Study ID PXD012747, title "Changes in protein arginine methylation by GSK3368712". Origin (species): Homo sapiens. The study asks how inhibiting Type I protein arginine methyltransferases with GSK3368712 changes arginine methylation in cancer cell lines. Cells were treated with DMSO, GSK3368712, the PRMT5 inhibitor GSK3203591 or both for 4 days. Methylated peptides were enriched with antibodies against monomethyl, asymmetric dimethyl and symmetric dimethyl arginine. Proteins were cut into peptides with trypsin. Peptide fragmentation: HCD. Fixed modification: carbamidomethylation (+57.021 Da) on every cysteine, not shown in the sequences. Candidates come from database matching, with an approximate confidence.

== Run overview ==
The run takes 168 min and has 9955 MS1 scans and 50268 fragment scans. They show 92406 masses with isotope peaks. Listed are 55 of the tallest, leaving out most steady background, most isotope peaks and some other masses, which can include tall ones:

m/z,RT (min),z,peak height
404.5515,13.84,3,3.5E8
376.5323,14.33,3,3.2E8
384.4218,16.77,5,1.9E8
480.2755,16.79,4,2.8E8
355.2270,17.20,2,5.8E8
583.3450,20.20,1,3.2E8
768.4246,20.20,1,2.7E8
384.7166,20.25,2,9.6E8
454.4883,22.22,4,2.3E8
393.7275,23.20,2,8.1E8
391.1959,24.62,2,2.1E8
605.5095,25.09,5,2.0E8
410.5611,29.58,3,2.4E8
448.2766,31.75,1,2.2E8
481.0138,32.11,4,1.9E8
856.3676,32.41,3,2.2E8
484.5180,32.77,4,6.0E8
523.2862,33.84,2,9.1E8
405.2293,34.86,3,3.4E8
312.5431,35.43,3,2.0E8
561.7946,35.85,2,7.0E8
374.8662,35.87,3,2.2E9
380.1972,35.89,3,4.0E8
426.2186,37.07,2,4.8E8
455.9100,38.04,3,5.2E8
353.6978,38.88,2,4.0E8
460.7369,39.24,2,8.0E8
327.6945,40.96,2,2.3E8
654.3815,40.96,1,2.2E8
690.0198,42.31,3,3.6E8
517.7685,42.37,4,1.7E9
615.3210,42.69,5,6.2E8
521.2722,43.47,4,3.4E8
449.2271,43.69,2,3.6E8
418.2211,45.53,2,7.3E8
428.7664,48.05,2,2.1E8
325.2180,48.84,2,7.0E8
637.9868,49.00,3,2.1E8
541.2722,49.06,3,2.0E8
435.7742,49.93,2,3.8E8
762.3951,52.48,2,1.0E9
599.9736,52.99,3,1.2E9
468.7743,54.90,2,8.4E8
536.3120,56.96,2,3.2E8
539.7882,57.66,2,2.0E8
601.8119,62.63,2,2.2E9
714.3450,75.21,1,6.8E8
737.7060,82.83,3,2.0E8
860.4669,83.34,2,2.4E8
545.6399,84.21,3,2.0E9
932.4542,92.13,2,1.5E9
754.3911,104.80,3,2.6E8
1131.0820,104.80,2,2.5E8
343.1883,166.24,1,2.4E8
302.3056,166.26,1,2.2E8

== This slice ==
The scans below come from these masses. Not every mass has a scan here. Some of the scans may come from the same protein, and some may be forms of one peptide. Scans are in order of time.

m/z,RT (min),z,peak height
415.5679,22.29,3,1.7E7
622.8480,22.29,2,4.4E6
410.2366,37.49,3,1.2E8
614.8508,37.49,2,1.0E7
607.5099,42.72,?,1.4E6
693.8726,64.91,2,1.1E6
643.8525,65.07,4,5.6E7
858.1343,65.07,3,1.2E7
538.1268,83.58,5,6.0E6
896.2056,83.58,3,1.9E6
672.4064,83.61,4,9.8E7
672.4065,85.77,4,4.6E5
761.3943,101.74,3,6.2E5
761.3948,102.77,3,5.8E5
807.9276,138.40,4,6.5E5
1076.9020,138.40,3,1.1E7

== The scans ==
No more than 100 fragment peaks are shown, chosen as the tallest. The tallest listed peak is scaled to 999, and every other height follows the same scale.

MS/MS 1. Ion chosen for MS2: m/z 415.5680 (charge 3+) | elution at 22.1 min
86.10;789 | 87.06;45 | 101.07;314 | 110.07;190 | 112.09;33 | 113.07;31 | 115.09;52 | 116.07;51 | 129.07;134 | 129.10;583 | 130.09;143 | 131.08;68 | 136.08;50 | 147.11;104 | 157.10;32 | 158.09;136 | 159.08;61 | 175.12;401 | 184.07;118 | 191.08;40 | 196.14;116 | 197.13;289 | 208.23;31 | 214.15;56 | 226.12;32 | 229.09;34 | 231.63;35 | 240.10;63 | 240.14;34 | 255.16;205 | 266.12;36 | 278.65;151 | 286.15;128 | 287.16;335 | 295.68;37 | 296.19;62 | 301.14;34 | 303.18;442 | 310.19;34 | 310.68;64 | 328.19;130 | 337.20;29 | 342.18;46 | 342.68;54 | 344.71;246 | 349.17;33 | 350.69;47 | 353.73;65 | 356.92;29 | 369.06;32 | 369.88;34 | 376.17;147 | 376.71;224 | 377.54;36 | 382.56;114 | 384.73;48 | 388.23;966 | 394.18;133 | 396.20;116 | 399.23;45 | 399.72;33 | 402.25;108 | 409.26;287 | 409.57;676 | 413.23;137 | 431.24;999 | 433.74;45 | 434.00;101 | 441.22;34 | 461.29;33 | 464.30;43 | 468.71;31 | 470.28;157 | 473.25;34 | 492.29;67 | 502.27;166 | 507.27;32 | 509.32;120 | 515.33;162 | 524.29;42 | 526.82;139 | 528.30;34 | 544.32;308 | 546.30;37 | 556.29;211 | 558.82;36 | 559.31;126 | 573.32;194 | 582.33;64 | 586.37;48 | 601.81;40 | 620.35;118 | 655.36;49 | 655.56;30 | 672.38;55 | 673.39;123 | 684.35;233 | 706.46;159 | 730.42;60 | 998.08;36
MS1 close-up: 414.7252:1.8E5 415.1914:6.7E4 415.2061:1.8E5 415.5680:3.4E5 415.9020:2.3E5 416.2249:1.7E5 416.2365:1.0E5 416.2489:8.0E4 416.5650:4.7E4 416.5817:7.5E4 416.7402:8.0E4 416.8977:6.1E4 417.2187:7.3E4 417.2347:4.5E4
What each peak is:
86.10  imm(L/I)
101.07  a1
112.09  imm(R-NH3)
158.09  y1-NH3
175.12  y1
214.15  a2
278.65  b4-NH3^2+
286.15  y2-NH3
287.16  b4^2+
303.18  y2
342.18  b5-H2O^2+
342.68  b5-NH3^2+
399.23  b6-NH3^2+
409.26  b3-NH3
409.57  precursor-H2O^3+
413.23  y3-H2O
431.24  y3
509.32  b4-CH4SO
526.82  y8-CH4SO^2+
544.32  y4
556.29  b4-NH3
558.82  y8^2+
573.32  b4
655.36  y5-NH3
672.38  y5
684.35  b5-NH3
Leading candidate: QLR(me2)M(ox)QLQQR (very likely, 90%)

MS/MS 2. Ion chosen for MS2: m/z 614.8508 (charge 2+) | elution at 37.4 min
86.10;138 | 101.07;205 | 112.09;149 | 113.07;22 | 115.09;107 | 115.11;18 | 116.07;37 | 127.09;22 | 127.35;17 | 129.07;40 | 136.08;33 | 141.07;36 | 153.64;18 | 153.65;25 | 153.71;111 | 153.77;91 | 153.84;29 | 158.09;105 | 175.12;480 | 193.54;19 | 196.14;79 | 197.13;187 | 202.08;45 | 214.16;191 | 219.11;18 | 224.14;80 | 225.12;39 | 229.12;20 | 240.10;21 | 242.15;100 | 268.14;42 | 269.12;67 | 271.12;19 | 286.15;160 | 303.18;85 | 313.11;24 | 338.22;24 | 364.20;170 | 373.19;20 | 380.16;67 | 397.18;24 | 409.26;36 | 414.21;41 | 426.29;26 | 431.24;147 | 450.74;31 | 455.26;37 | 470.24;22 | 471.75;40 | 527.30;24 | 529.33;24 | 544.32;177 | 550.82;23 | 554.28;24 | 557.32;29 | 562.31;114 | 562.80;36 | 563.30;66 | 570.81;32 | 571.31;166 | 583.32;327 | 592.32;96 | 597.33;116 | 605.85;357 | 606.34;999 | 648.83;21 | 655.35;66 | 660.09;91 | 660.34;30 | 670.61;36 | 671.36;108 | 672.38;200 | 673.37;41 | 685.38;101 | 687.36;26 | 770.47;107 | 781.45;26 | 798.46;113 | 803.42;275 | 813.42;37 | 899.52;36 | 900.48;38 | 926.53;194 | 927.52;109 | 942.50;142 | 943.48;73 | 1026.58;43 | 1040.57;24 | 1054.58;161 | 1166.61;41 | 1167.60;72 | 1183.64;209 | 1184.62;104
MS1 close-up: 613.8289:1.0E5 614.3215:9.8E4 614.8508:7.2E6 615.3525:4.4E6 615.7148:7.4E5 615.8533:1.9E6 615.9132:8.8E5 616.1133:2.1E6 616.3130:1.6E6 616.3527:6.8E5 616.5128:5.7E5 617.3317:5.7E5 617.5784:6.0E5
Against scan 1, this peptide measures about 16.00 Da lighter. Recurring here: that scan's y1, y2, y3, y4 and y5. Moved by the same mass, divided by the ion's charge: scan 1's b4 to 557.32, y8^2+ to 550.82.
What each peak is:
86.10  imm(L/I)
101.07  a1
112.09  imm(R-NH3)
158.09  y1-NH3
175.12  y1
214.16  a2
224.14  b2-H2O
225.12  b2-NH3
242.15  b2
286.15  y2-NH3
303.18  y2
373.19  int(MQL)
409.26  b3-NH3
414.21  y3-NH3
426.29  b3
431.24  y3
455.26  b7-NH3^2+
529.33  a4
544.32  y4
550.82  y8^2+
557.32  b4
605.85  precursor-H2O^2+
606.34  precursor-NH3^2+
655.35  y5-NH3
672.38  y5
685.38  b5
770.47  a6
781.45  b6-NH3
798.46  b6
803.42  y6
926.53  b7
1026.58  a8
1054.58  b8
Leading candidate: QLR(me2)MQLQQR (very likely, 90%)

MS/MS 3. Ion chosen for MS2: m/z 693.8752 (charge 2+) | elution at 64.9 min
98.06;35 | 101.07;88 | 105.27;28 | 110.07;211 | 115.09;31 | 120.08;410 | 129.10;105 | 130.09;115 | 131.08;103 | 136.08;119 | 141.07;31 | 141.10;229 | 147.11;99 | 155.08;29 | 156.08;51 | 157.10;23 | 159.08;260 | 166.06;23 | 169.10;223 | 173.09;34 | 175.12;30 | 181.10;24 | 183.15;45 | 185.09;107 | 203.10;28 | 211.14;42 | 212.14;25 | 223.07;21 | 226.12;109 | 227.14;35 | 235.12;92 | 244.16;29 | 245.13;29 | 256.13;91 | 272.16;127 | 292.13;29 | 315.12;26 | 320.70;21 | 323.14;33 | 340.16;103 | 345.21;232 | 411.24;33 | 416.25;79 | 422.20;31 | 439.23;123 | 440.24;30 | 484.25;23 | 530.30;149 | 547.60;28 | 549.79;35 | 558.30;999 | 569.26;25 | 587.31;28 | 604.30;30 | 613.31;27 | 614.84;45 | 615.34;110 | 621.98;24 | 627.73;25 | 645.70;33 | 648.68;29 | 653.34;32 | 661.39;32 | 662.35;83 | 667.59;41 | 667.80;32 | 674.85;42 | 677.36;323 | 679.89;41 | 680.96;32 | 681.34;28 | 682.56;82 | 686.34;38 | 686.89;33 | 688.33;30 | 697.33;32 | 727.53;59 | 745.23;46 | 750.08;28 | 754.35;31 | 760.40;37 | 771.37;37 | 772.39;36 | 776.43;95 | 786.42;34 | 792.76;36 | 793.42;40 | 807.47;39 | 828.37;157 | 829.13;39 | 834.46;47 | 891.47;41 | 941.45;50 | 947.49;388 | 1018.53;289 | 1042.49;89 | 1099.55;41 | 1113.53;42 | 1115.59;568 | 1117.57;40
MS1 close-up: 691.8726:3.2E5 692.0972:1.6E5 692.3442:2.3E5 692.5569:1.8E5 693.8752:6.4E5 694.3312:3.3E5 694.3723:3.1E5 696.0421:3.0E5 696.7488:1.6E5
What each peak is:
120.08  imm(F)
129.10  y1-H2O
130.09  y1-NH3
131.08  a2
141.07  b2-H2O
141.10  int(PA-CO)
147.11  y1
159.08  b2
169.10  int(PA)
183.15  int(LP-CO)
211.14  int(LP)
226.12  int(PAG)
244.16  a3
272.16  b3
340.16  int(PAGN)
345.21  y3
416.25  y4
439.23  int(PAGNV)
549.79  y11-NH3^2+
558.30  y11^2+
614.84  y12^2+
677.36  y6
776.43  y7
947.49  y9
1018.53  y10
1115.59  y11
Leading candidate: SALPAGNVFNAPTK (near certain, 99%)

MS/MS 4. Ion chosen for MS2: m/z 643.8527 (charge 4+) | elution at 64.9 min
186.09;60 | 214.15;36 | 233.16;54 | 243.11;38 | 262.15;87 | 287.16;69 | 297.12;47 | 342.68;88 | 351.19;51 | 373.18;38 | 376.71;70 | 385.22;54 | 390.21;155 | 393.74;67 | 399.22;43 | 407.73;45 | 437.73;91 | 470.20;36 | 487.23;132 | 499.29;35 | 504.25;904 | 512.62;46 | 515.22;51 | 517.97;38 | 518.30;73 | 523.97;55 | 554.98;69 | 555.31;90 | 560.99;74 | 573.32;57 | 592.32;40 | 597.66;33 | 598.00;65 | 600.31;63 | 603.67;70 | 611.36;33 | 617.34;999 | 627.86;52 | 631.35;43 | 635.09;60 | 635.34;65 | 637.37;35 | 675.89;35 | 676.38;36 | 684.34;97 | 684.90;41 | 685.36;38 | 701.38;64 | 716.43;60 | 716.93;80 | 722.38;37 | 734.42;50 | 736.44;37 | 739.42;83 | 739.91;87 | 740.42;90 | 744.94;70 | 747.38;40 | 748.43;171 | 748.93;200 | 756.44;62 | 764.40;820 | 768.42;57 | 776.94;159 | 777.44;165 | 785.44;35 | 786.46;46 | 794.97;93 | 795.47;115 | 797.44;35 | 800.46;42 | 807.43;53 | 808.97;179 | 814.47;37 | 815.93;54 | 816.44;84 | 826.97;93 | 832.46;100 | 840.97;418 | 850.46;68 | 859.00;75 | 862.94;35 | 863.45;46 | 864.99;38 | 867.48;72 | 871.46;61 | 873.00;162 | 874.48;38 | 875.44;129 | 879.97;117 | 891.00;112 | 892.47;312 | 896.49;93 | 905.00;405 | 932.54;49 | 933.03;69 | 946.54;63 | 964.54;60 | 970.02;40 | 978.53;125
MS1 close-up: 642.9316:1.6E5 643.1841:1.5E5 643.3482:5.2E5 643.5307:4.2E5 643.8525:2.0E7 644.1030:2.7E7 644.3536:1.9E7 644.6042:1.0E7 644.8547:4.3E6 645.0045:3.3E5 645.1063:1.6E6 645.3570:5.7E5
What each peak is:
186.09  int(QG)
214.15  a2
243.11  int(NQ)
262.15  y2
287.16  b4^2+
342.68  b5-NH3^2+
351.19  b5^2+
373.18  y3-NH3
390.21  y3
399.22  b6-NH3^2+
407.73  b6^2+
437.73  y7-H2O^2+
487.23  y4-NH3
499.29  b11^3+
504.25  y4
518.30  b12^3+
555.31  b4-H2O
560.99  b13^3+
573.32  b4
600.31  y5-NH3
603.67  b14^3+
617.34  y5
627.86  b9^2+
675.89  b10-NH3^2+
676.38  b10-NH3^2+ M+1
701.38  b5
739.42  b11-H2O^2+
739.91  b11-NH3^2+
740.42  b11-NH3^2+ M+1
747.38  y6-NH3
748.43  b11^2+
748.93  b11^2+ M+1
764.40  y6
768.42  b12-NH3^2+
776.94  b12^2+
777.44  b12^2+ M+1
797.44  b6-NH3
807.43  y13-NH3^2+
815.93  y13^2+
816.44  y13^2+ M+1
832.46  b13-NH3^2+
840.97  b13^2+
871.46  y14-NH3^2+
875.44  y7-NH3
879.97  y14^2+
892.47  y7
896.49  b14-NH3^2+
905.00  b14^2+
970.02  b15-NH3^2+
978.53  b15^2+
Leading candidate: QLR(me2)M(ox)QLQQR(me2)LQGQQFLNQSR (very likely, 85%)

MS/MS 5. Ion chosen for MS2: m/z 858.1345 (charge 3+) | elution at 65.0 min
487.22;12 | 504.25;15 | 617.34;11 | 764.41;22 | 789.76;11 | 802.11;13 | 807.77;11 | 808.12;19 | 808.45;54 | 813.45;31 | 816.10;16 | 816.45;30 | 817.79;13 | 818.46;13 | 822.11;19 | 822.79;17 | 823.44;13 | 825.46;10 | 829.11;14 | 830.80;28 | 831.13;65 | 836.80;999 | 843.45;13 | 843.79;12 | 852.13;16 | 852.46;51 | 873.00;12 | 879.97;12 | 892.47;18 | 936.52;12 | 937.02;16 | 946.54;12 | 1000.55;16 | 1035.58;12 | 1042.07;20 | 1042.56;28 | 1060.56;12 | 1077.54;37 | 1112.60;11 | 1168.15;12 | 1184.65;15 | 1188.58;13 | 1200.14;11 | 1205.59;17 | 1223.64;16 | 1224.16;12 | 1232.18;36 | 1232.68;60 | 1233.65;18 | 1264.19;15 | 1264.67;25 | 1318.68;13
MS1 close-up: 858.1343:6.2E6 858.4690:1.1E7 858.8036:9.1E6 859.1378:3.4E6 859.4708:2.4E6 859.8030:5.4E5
What each peak is:
487.22  y4-NH3
504.25  y4
617.34  y5
764.41  y6
836.80  precursor-CH4SO^3+
852.13  precursor-H2O^3+
852.46  precursor-NH3^3+
879.97  y14^2+
892.47  y7
936.52  y15^2+
937.02  y15^2+ M+1
1000.55  y16^2+
1077.54  y9
1188.58  y10-NH3
1205.59  y10
1318.68  y11
Leading candidate: QLR(me2)M(ox)QLQQR(me2)LQGQQFLNQSR (toss-up, 40%)

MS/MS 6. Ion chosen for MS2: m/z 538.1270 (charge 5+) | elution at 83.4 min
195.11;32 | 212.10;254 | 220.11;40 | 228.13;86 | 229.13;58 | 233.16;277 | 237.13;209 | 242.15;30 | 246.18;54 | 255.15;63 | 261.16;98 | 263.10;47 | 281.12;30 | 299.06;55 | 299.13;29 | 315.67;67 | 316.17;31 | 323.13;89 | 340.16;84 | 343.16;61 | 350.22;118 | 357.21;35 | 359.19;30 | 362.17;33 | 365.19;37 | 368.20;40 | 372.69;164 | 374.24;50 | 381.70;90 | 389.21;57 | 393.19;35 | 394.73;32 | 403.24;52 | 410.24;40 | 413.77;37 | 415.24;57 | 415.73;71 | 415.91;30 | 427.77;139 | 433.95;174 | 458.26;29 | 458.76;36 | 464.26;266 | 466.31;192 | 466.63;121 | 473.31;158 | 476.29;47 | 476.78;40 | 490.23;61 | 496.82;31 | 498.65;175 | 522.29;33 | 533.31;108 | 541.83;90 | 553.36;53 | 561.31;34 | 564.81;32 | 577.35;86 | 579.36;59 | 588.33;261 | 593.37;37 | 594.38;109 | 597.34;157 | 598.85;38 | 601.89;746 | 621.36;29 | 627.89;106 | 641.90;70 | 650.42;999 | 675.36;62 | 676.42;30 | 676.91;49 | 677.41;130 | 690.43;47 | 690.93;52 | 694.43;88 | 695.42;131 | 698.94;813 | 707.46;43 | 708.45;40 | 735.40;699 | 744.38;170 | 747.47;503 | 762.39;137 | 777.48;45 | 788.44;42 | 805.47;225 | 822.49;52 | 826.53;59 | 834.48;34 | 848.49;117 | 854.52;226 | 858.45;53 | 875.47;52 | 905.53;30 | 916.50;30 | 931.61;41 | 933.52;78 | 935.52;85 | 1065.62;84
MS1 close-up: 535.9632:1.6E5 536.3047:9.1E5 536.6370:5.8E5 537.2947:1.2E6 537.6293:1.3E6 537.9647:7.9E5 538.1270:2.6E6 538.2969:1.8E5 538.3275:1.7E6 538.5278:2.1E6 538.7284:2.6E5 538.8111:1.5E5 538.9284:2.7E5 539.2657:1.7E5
What each peak is:
195.11  int(PP)
212.10  int(PN)
233.16  a2
242.15  int(LQ)
255.15  y2-NH3
261.16  b2
340.16  int(PNQ)
389.21  b3
427.77  b7^2+
433.95  y12^3+
476.29  b8^2+
496.82  y9^2+
498.65  y14^3+
533.31  b9^2+
553.36  y10^2+
588.33  b10-H2O^2+
593.37  y11-NH3^2+
597.34  b10^2+
601.89  y11^2+
641.90  y12-NH3^2+
650.42  y12^2+
677.41  int(PR(me2)LAPN)
690.43  y13-NH3^2+
690.93  y13-NH3^2+ M+1
695.42  y7
698.94  y13^2+
747.47  y14^2+
826.53  a7
854.52  b7
1065.62  b9
Leading candidate: FLQPR(me2)LAPNQPPPPLIR(me2)PALAAPR (very likely, 85%)

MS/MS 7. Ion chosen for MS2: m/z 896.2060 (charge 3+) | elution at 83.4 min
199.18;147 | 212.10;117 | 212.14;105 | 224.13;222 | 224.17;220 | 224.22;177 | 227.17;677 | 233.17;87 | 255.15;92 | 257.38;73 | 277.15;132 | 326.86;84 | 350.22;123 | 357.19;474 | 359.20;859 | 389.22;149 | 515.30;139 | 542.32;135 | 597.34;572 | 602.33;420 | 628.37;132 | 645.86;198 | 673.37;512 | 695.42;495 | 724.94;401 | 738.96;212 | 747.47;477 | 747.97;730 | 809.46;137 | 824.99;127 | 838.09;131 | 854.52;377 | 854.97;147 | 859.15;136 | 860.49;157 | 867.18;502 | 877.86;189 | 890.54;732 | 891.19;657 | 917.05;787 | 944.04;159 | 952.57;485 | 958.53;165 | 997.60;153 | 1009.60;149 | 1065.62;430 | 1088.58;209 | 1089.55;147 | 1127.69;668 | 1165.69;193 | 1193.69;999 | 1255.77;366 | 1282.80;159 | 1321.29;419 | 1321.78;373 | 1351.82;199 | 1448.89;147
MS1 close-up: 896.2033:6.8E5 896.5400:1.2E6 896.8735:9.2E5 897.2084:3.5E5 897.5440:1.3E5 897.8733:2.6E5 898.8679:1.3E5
What each peak is:
233.17  a2
255.15  y2-NH3
389.22  b3
597.34  b10^2+
645.86  b11^2+
695.42  y7
738.96  y14-NH3^2+
747.47  y14^2+
747.97  y14^2+ M+1
854.52  b7
890.54  precursor-NH3^3+
917.05  y17^2+
944.04  y18-NH3^2+
952.57  y18^2+
1065.62  b9
1165.69  a10
1193.69  b10
1282.80  y12-NH3
Leading candidate: FLQPR(me2)LAPNQPPPPLIR(me2)PALAAPR (toss-up, 40%)

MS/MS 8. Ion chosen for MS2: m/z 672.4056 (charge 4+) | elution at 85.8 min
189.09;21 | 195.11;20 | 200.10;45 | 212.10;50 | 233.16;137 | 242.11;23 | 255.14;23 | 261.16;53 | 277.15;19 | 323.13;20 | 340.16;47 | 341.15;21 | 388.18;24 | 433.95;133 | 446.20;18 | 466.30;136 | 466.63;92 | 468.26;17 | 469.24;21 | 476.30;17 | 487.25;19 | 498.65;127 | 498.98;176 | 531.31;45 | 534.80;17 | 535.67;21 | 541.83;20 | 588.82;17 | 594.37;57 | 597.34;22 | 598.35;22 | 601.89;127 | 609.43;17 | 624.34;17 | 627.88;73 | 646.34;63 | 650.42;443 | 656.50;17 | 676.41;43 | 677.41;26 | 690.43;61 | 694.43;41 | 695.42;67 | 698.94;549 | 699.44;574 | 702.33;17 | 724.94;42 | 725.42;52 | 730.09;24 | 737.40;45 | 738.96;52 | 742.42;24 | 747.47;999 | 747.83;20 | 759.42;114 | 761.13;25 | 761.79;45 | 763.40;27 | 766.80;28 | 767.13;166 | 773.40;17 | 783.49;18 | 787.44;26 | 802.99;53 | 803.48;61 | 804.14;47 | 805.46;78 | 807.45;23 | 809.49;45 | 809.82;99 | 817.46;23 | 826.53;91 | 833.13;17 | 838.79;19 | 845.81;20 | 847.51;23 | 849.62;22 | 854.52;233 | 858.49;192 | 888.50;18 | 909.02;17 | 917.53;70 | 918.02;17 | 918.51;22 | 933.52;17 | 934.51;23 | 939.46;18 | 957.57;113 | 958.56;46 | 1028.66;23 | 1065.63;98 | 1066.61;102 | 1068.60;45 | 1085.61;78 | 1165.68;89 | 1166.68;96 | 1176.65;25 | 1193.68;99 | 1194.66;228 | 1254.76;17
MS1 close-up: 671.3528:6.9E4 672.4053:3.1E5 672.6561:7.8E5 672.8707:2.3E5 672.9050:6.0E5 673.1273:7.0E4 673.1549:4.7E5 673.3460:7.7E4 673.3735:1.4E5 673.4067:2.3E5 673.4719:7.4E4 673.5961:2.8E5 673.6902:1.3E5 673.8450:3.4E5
What each peak is:
195.11  int(PP)
212.10  int(PN)
233.16  a2
255.14  y2-NH3
261.16  b2
340.16  int(PNQ)
433.95  y12^3+
466.30  y13^3+
468.26  b4-H2O
469.24  b4-NH3
476.30  b8^2+
498.65  y14^3+
498.98  y14^3+ M+1
588.82  b10-NH3^2+
597.34  b10^2+
601.89  y11^2+
650.42  y12^2+
677.41  int(PR(me2)LAPN)
690.43  y13-NH3^2+
695.42  y7
698.94  y13^2+
699.44  y13^2+ M+1
738.96  y14-NH3^2+
747.47  y14^2+
766.80  y21^3+
783.49  b6
802.99  y15-NH3^2+
803.48  y15-NH3^2+ M+1
809.49  y22^3+
809.82  y22^3+ M+1
826.53  a7
854.52  b7
1065.63  b9
1176.65  b10-NH3
1193.68  b10
Leading candidate: FLQPR(me2)LAPNQPPPPLIR(me2)PALAAPR (toss-up, 40%)

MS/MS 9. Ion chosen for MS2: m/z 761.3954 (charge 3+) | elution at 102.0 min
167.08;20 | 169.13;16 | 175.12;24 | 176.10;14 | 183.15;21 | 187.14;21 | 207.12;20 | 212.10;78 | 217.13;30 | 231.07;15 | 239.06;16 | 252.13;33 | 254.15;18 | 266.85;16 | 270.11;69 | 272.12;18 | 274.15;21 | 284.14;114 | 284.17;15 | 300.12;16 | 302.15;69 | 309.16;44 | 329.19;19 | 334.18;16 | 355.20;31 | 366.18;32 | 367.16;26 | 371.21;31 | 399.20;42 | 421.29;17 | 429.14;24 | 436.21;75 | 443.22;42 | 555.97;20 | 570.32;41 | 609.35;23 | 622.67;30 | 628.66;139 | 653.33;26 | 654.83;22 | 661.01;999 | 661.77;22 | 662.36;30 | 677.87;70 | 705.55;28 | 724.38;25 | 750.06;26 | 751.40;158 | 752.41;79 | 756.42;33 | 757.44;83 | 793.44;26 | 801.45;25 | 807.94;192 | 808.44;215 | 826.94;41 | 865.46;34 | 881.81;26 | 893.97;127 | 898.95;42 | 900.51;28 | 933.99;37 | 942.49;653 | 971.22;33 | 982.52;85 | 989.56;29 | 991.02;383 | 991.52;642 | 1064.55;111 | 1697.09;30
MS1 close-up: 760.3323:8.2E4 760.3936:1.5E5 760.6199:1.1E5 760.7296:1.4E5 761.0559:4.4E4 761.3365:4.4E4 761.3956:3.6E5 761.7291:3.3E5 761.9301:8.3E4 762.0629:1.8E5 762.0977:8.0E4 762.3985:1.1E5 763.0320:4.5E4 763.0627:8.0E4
What each peak is:
175.12  y1
252.13  int(PPG)
270.11  int(PGD)
274.15  a3
284.14  b3-H2O
302.15  b3
329.19  y3
367.16  int(PPGD)
371.21  a4
399.20  b4
570.32  y10^2+
661.01  y18^3+
677.87  y12^2+
751.40  y13^2+
757.44  y7
807.94  y14^2+
808.44  y14^2+ M+1
865.46  y15^2+
893.97  y16^2+
933.99  y17-NH3^2+
942.49  y17^2+
991.02  y18^2+
991.52  y18^2+ M+1
1064.55  y19^2+
Leading candidate: GPFPPGDIFSQPERPFLAPGR (near certain, 99%)

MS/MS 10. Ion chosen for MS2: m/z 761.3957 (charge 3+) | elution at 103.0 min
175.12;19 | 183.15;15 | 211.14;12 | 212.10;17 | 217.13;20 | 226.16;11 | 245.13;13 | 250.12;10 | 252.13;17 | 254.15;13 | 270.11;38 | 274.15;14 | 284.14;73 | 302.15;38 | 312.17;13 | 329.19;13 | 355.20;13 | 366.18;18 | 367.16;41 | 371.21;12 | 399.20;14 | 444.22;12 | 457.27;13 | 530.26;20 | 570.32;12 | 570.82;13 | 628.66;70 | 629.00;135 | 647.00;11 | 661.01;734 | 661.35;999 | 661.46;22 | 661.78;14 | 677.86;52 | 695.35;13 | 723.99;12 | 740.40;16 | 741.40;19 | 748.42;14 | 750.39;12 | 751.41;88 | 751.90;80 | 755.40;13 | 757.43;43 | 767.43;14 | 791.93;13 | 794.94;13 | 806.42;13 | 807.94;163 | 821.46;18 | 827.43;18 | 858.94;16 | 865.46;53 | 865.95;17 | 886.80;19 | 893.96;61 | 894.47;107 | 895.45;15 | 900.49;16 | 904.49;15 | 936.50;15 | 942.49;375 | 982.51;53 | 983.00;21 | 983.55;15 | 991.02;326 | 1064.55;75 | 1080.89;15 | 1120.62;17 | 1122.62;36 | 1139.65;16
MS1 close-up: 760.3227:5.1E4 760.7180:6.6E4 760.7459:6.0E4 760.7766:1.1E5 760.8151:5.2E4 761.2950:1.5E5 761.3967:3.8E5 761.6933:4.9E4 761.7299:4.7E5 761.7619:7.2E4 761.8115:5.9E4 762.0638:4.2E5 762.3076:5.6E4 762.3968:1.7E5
The same precursor as scan 9. The peaks in common include that scan's y13^2+, y14^2+, y15^2+, y16^2+, y17^2+, y18^2+, y18^3+ and y19^2+.
What each peak is:
175.12  y1
252.13  int(PPG)
270.11  int(PGD)
274.15  a3
284.14  b3-H2O
302.15  b3
312.17  y3-NH3
329.19  y3
367.16  int(PPGD)
371.21  a4
399.20  b4
457.27  y8^2+
530.26  int(PGDIF)
570.32  y10^2+
570.82  y10^2+ M+1
661.01  y18^3+
661.35  y18^3+ M+1
677.86  y12^2+
740.40  y7-NH3
751.41  y13^2+
755.40  precursor-H2O^3+
757.43  y7
807.94  y14^2+
865.46  y15^2+
893.96  y16^2+
894.47  y16^2+ M+1
942.49  y17^2+
982.51  y18-NH3^2+
991.02  y18^2+
1064.55  y19^2+
1122.62  y10-NH3
1139.65  y10
Leading candidate: GPFPPGDIFSQPERPFLAPGR (near certain, 99%)

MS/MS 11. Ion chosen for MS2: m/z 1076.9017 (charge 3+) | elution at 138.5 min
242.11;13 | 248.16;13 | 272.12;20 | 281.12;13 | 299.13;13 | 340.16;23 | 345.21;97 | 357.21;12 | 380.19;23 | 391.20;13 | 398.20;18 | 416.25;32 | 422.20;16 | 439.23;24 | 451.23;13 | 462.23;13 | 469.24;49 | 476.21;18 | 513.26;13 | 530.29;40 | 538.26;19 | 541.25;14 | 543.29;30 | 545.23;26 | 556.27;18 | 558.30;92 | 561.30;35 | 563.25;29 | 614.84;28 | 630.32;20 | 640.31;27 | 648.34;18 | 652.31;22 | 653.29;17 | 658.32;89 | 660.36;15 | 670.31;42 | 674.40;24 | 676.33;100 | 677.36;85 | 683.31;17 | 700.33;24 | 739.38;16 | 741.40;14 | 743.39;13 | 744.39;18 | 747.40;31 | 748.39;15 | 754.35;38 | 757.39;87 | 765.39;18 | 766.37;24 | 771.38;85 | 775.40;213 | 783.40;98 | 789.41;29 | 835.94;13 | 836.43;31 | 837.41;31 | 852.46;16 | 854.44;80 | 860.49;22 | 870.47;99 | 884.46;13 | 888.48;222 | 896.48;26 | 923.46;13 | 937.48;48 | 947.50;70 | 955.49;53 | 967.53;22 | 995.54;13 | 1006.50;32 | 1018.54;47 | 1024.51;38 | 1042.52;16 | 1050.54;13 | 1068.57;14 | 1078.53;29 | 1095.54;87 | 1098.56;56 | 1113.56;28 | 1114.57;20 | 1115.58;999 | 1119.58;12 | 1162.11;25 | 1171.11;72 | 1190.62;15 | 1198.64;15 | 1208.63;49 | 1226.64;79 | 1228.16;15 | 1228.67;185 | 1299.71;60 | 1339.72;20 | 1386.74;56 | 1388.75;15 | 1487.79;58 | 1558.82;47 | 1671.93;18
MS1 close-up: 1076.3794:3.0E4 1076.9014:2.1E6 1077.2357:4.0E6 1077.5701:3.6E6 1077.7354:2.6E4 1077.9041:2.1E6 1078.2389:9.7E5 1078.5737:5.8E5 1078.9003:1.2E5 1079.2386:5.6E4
Against scan 3, the neutral mass is about 1841.95 Da heavier. Shared peaks include scan 3's y3, y4, y6, y9, y10, y11, y11^2+ and y12^2+.
What each peak is:
248.16  y2
272.12  b3
299.13  int(PGGS)
345.21  y3
357.21  int(GSLV)
398.20  int(PGGSV)
416.25  y4
439.23  int(PAGNV)
469.24  int(PGGSVA)
476.21  b5
530.29  y5
545.23  b6-H2O
558.30  y11^2+
563.25  b6
614.84  y12^2+
648.34  a7
658.32  b7-H2O
676.33  b7
677.36  y6
744.39  y15^2+
747.40  a8
757.39  b8-H2O
775.40  b8
860.49  a9
870.47  b9-H2O
888.48  b9
947.50  y9
967.53  b10-H2O
1018.54  y10
1098.56  y11-NH3
1115.58  y11
1162.11  y25-H2O^2+
1171.11  y25^2+
1228.67  y12
1299.71  y13
1386.74  y14
1487.79  y15
1558.82  y16
Leading candidate: DVGFGSLVIPGGSVASNLATSALPAGNVFNAPTK (near certain, 99%)

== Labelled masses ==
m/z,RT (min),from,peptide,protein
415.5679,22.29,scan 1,QLR(me2)M(ox)QLQQR,NCOA3
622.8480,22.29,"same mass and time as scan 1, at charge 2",QLR(me2)M(ox)QLQQR,NCOA3
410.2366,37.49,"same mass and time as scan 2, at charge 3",QLR(me2)MQLQQR,NCOA3
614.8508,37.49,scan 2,QLR(me2)MQLQQR,NCOA3
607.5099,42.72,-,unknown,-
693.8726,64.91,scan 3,SALPAGNVFNAPTK,SCAF8
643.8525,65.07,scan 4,QLR(me2)M(ox)QLQQR(me2)LQGQQFLNQSR,NCOA3
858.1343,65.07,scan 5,QLR(me2)M(ox)QLQQR(me2)LQGQQFLNQSR (only a guess),"NCOA3, if the peptide is right"
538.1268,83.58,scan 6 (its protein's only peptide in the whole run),FLQPR(me2)LAPNQPPPPLIR(me2)PALAAPR,RCOR2 (rests on one peptide)
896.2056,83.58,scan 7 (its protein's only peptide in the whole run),FLQPR(me2)LAPNQPPPPLIR(me2)PALAAPR (only a guess),"RCOR2, if the peptide is right (rests on one peptide)"
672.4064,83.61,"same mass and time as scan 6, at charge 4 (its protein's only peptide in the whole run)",FLQPR(me2)LAPNQPPPPLIR(me2)PALAAPR,RCOR2 (rests on one peptide)
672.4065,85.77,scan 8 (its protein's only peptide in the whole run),FLQPR(me2)LAPNQPPPPLIR(me2)PALAAPR (only a guess),"RCOR2, if the peptide is right (rests on one peptide)"
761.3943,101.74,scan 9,GPFPPGDIFSQPERPFLAPGR,SCAF8
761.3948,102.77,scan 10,GPFPPGDIFSQPERPFLAPGR,SCAF8
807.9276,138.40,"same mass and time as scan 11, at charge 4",DVGFGSLVIPGGSVASNLATSALPAGNVFNAPTK,SCAF8
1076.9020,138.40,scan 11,DVGFGSLVIPGGSVASNLATSALPAGNVFNAPTK,SCAF8

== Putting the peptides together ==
- Scans 1, 2 and 4: 2 peptides of Nuclear receptor coactivator 3 (NCOA3, Q9Y6Q9). These scans cover residues 1169-1188 of its 1424 residues. Scan 5 may belong here too.
- Scans 3, 9, 10 and 11: 3 peptides of SR-related and CTD-associated factor 8 (SCAF8, Q9UPN6). These scans cover residues 729-762 and 968-988 of its 1271 residues.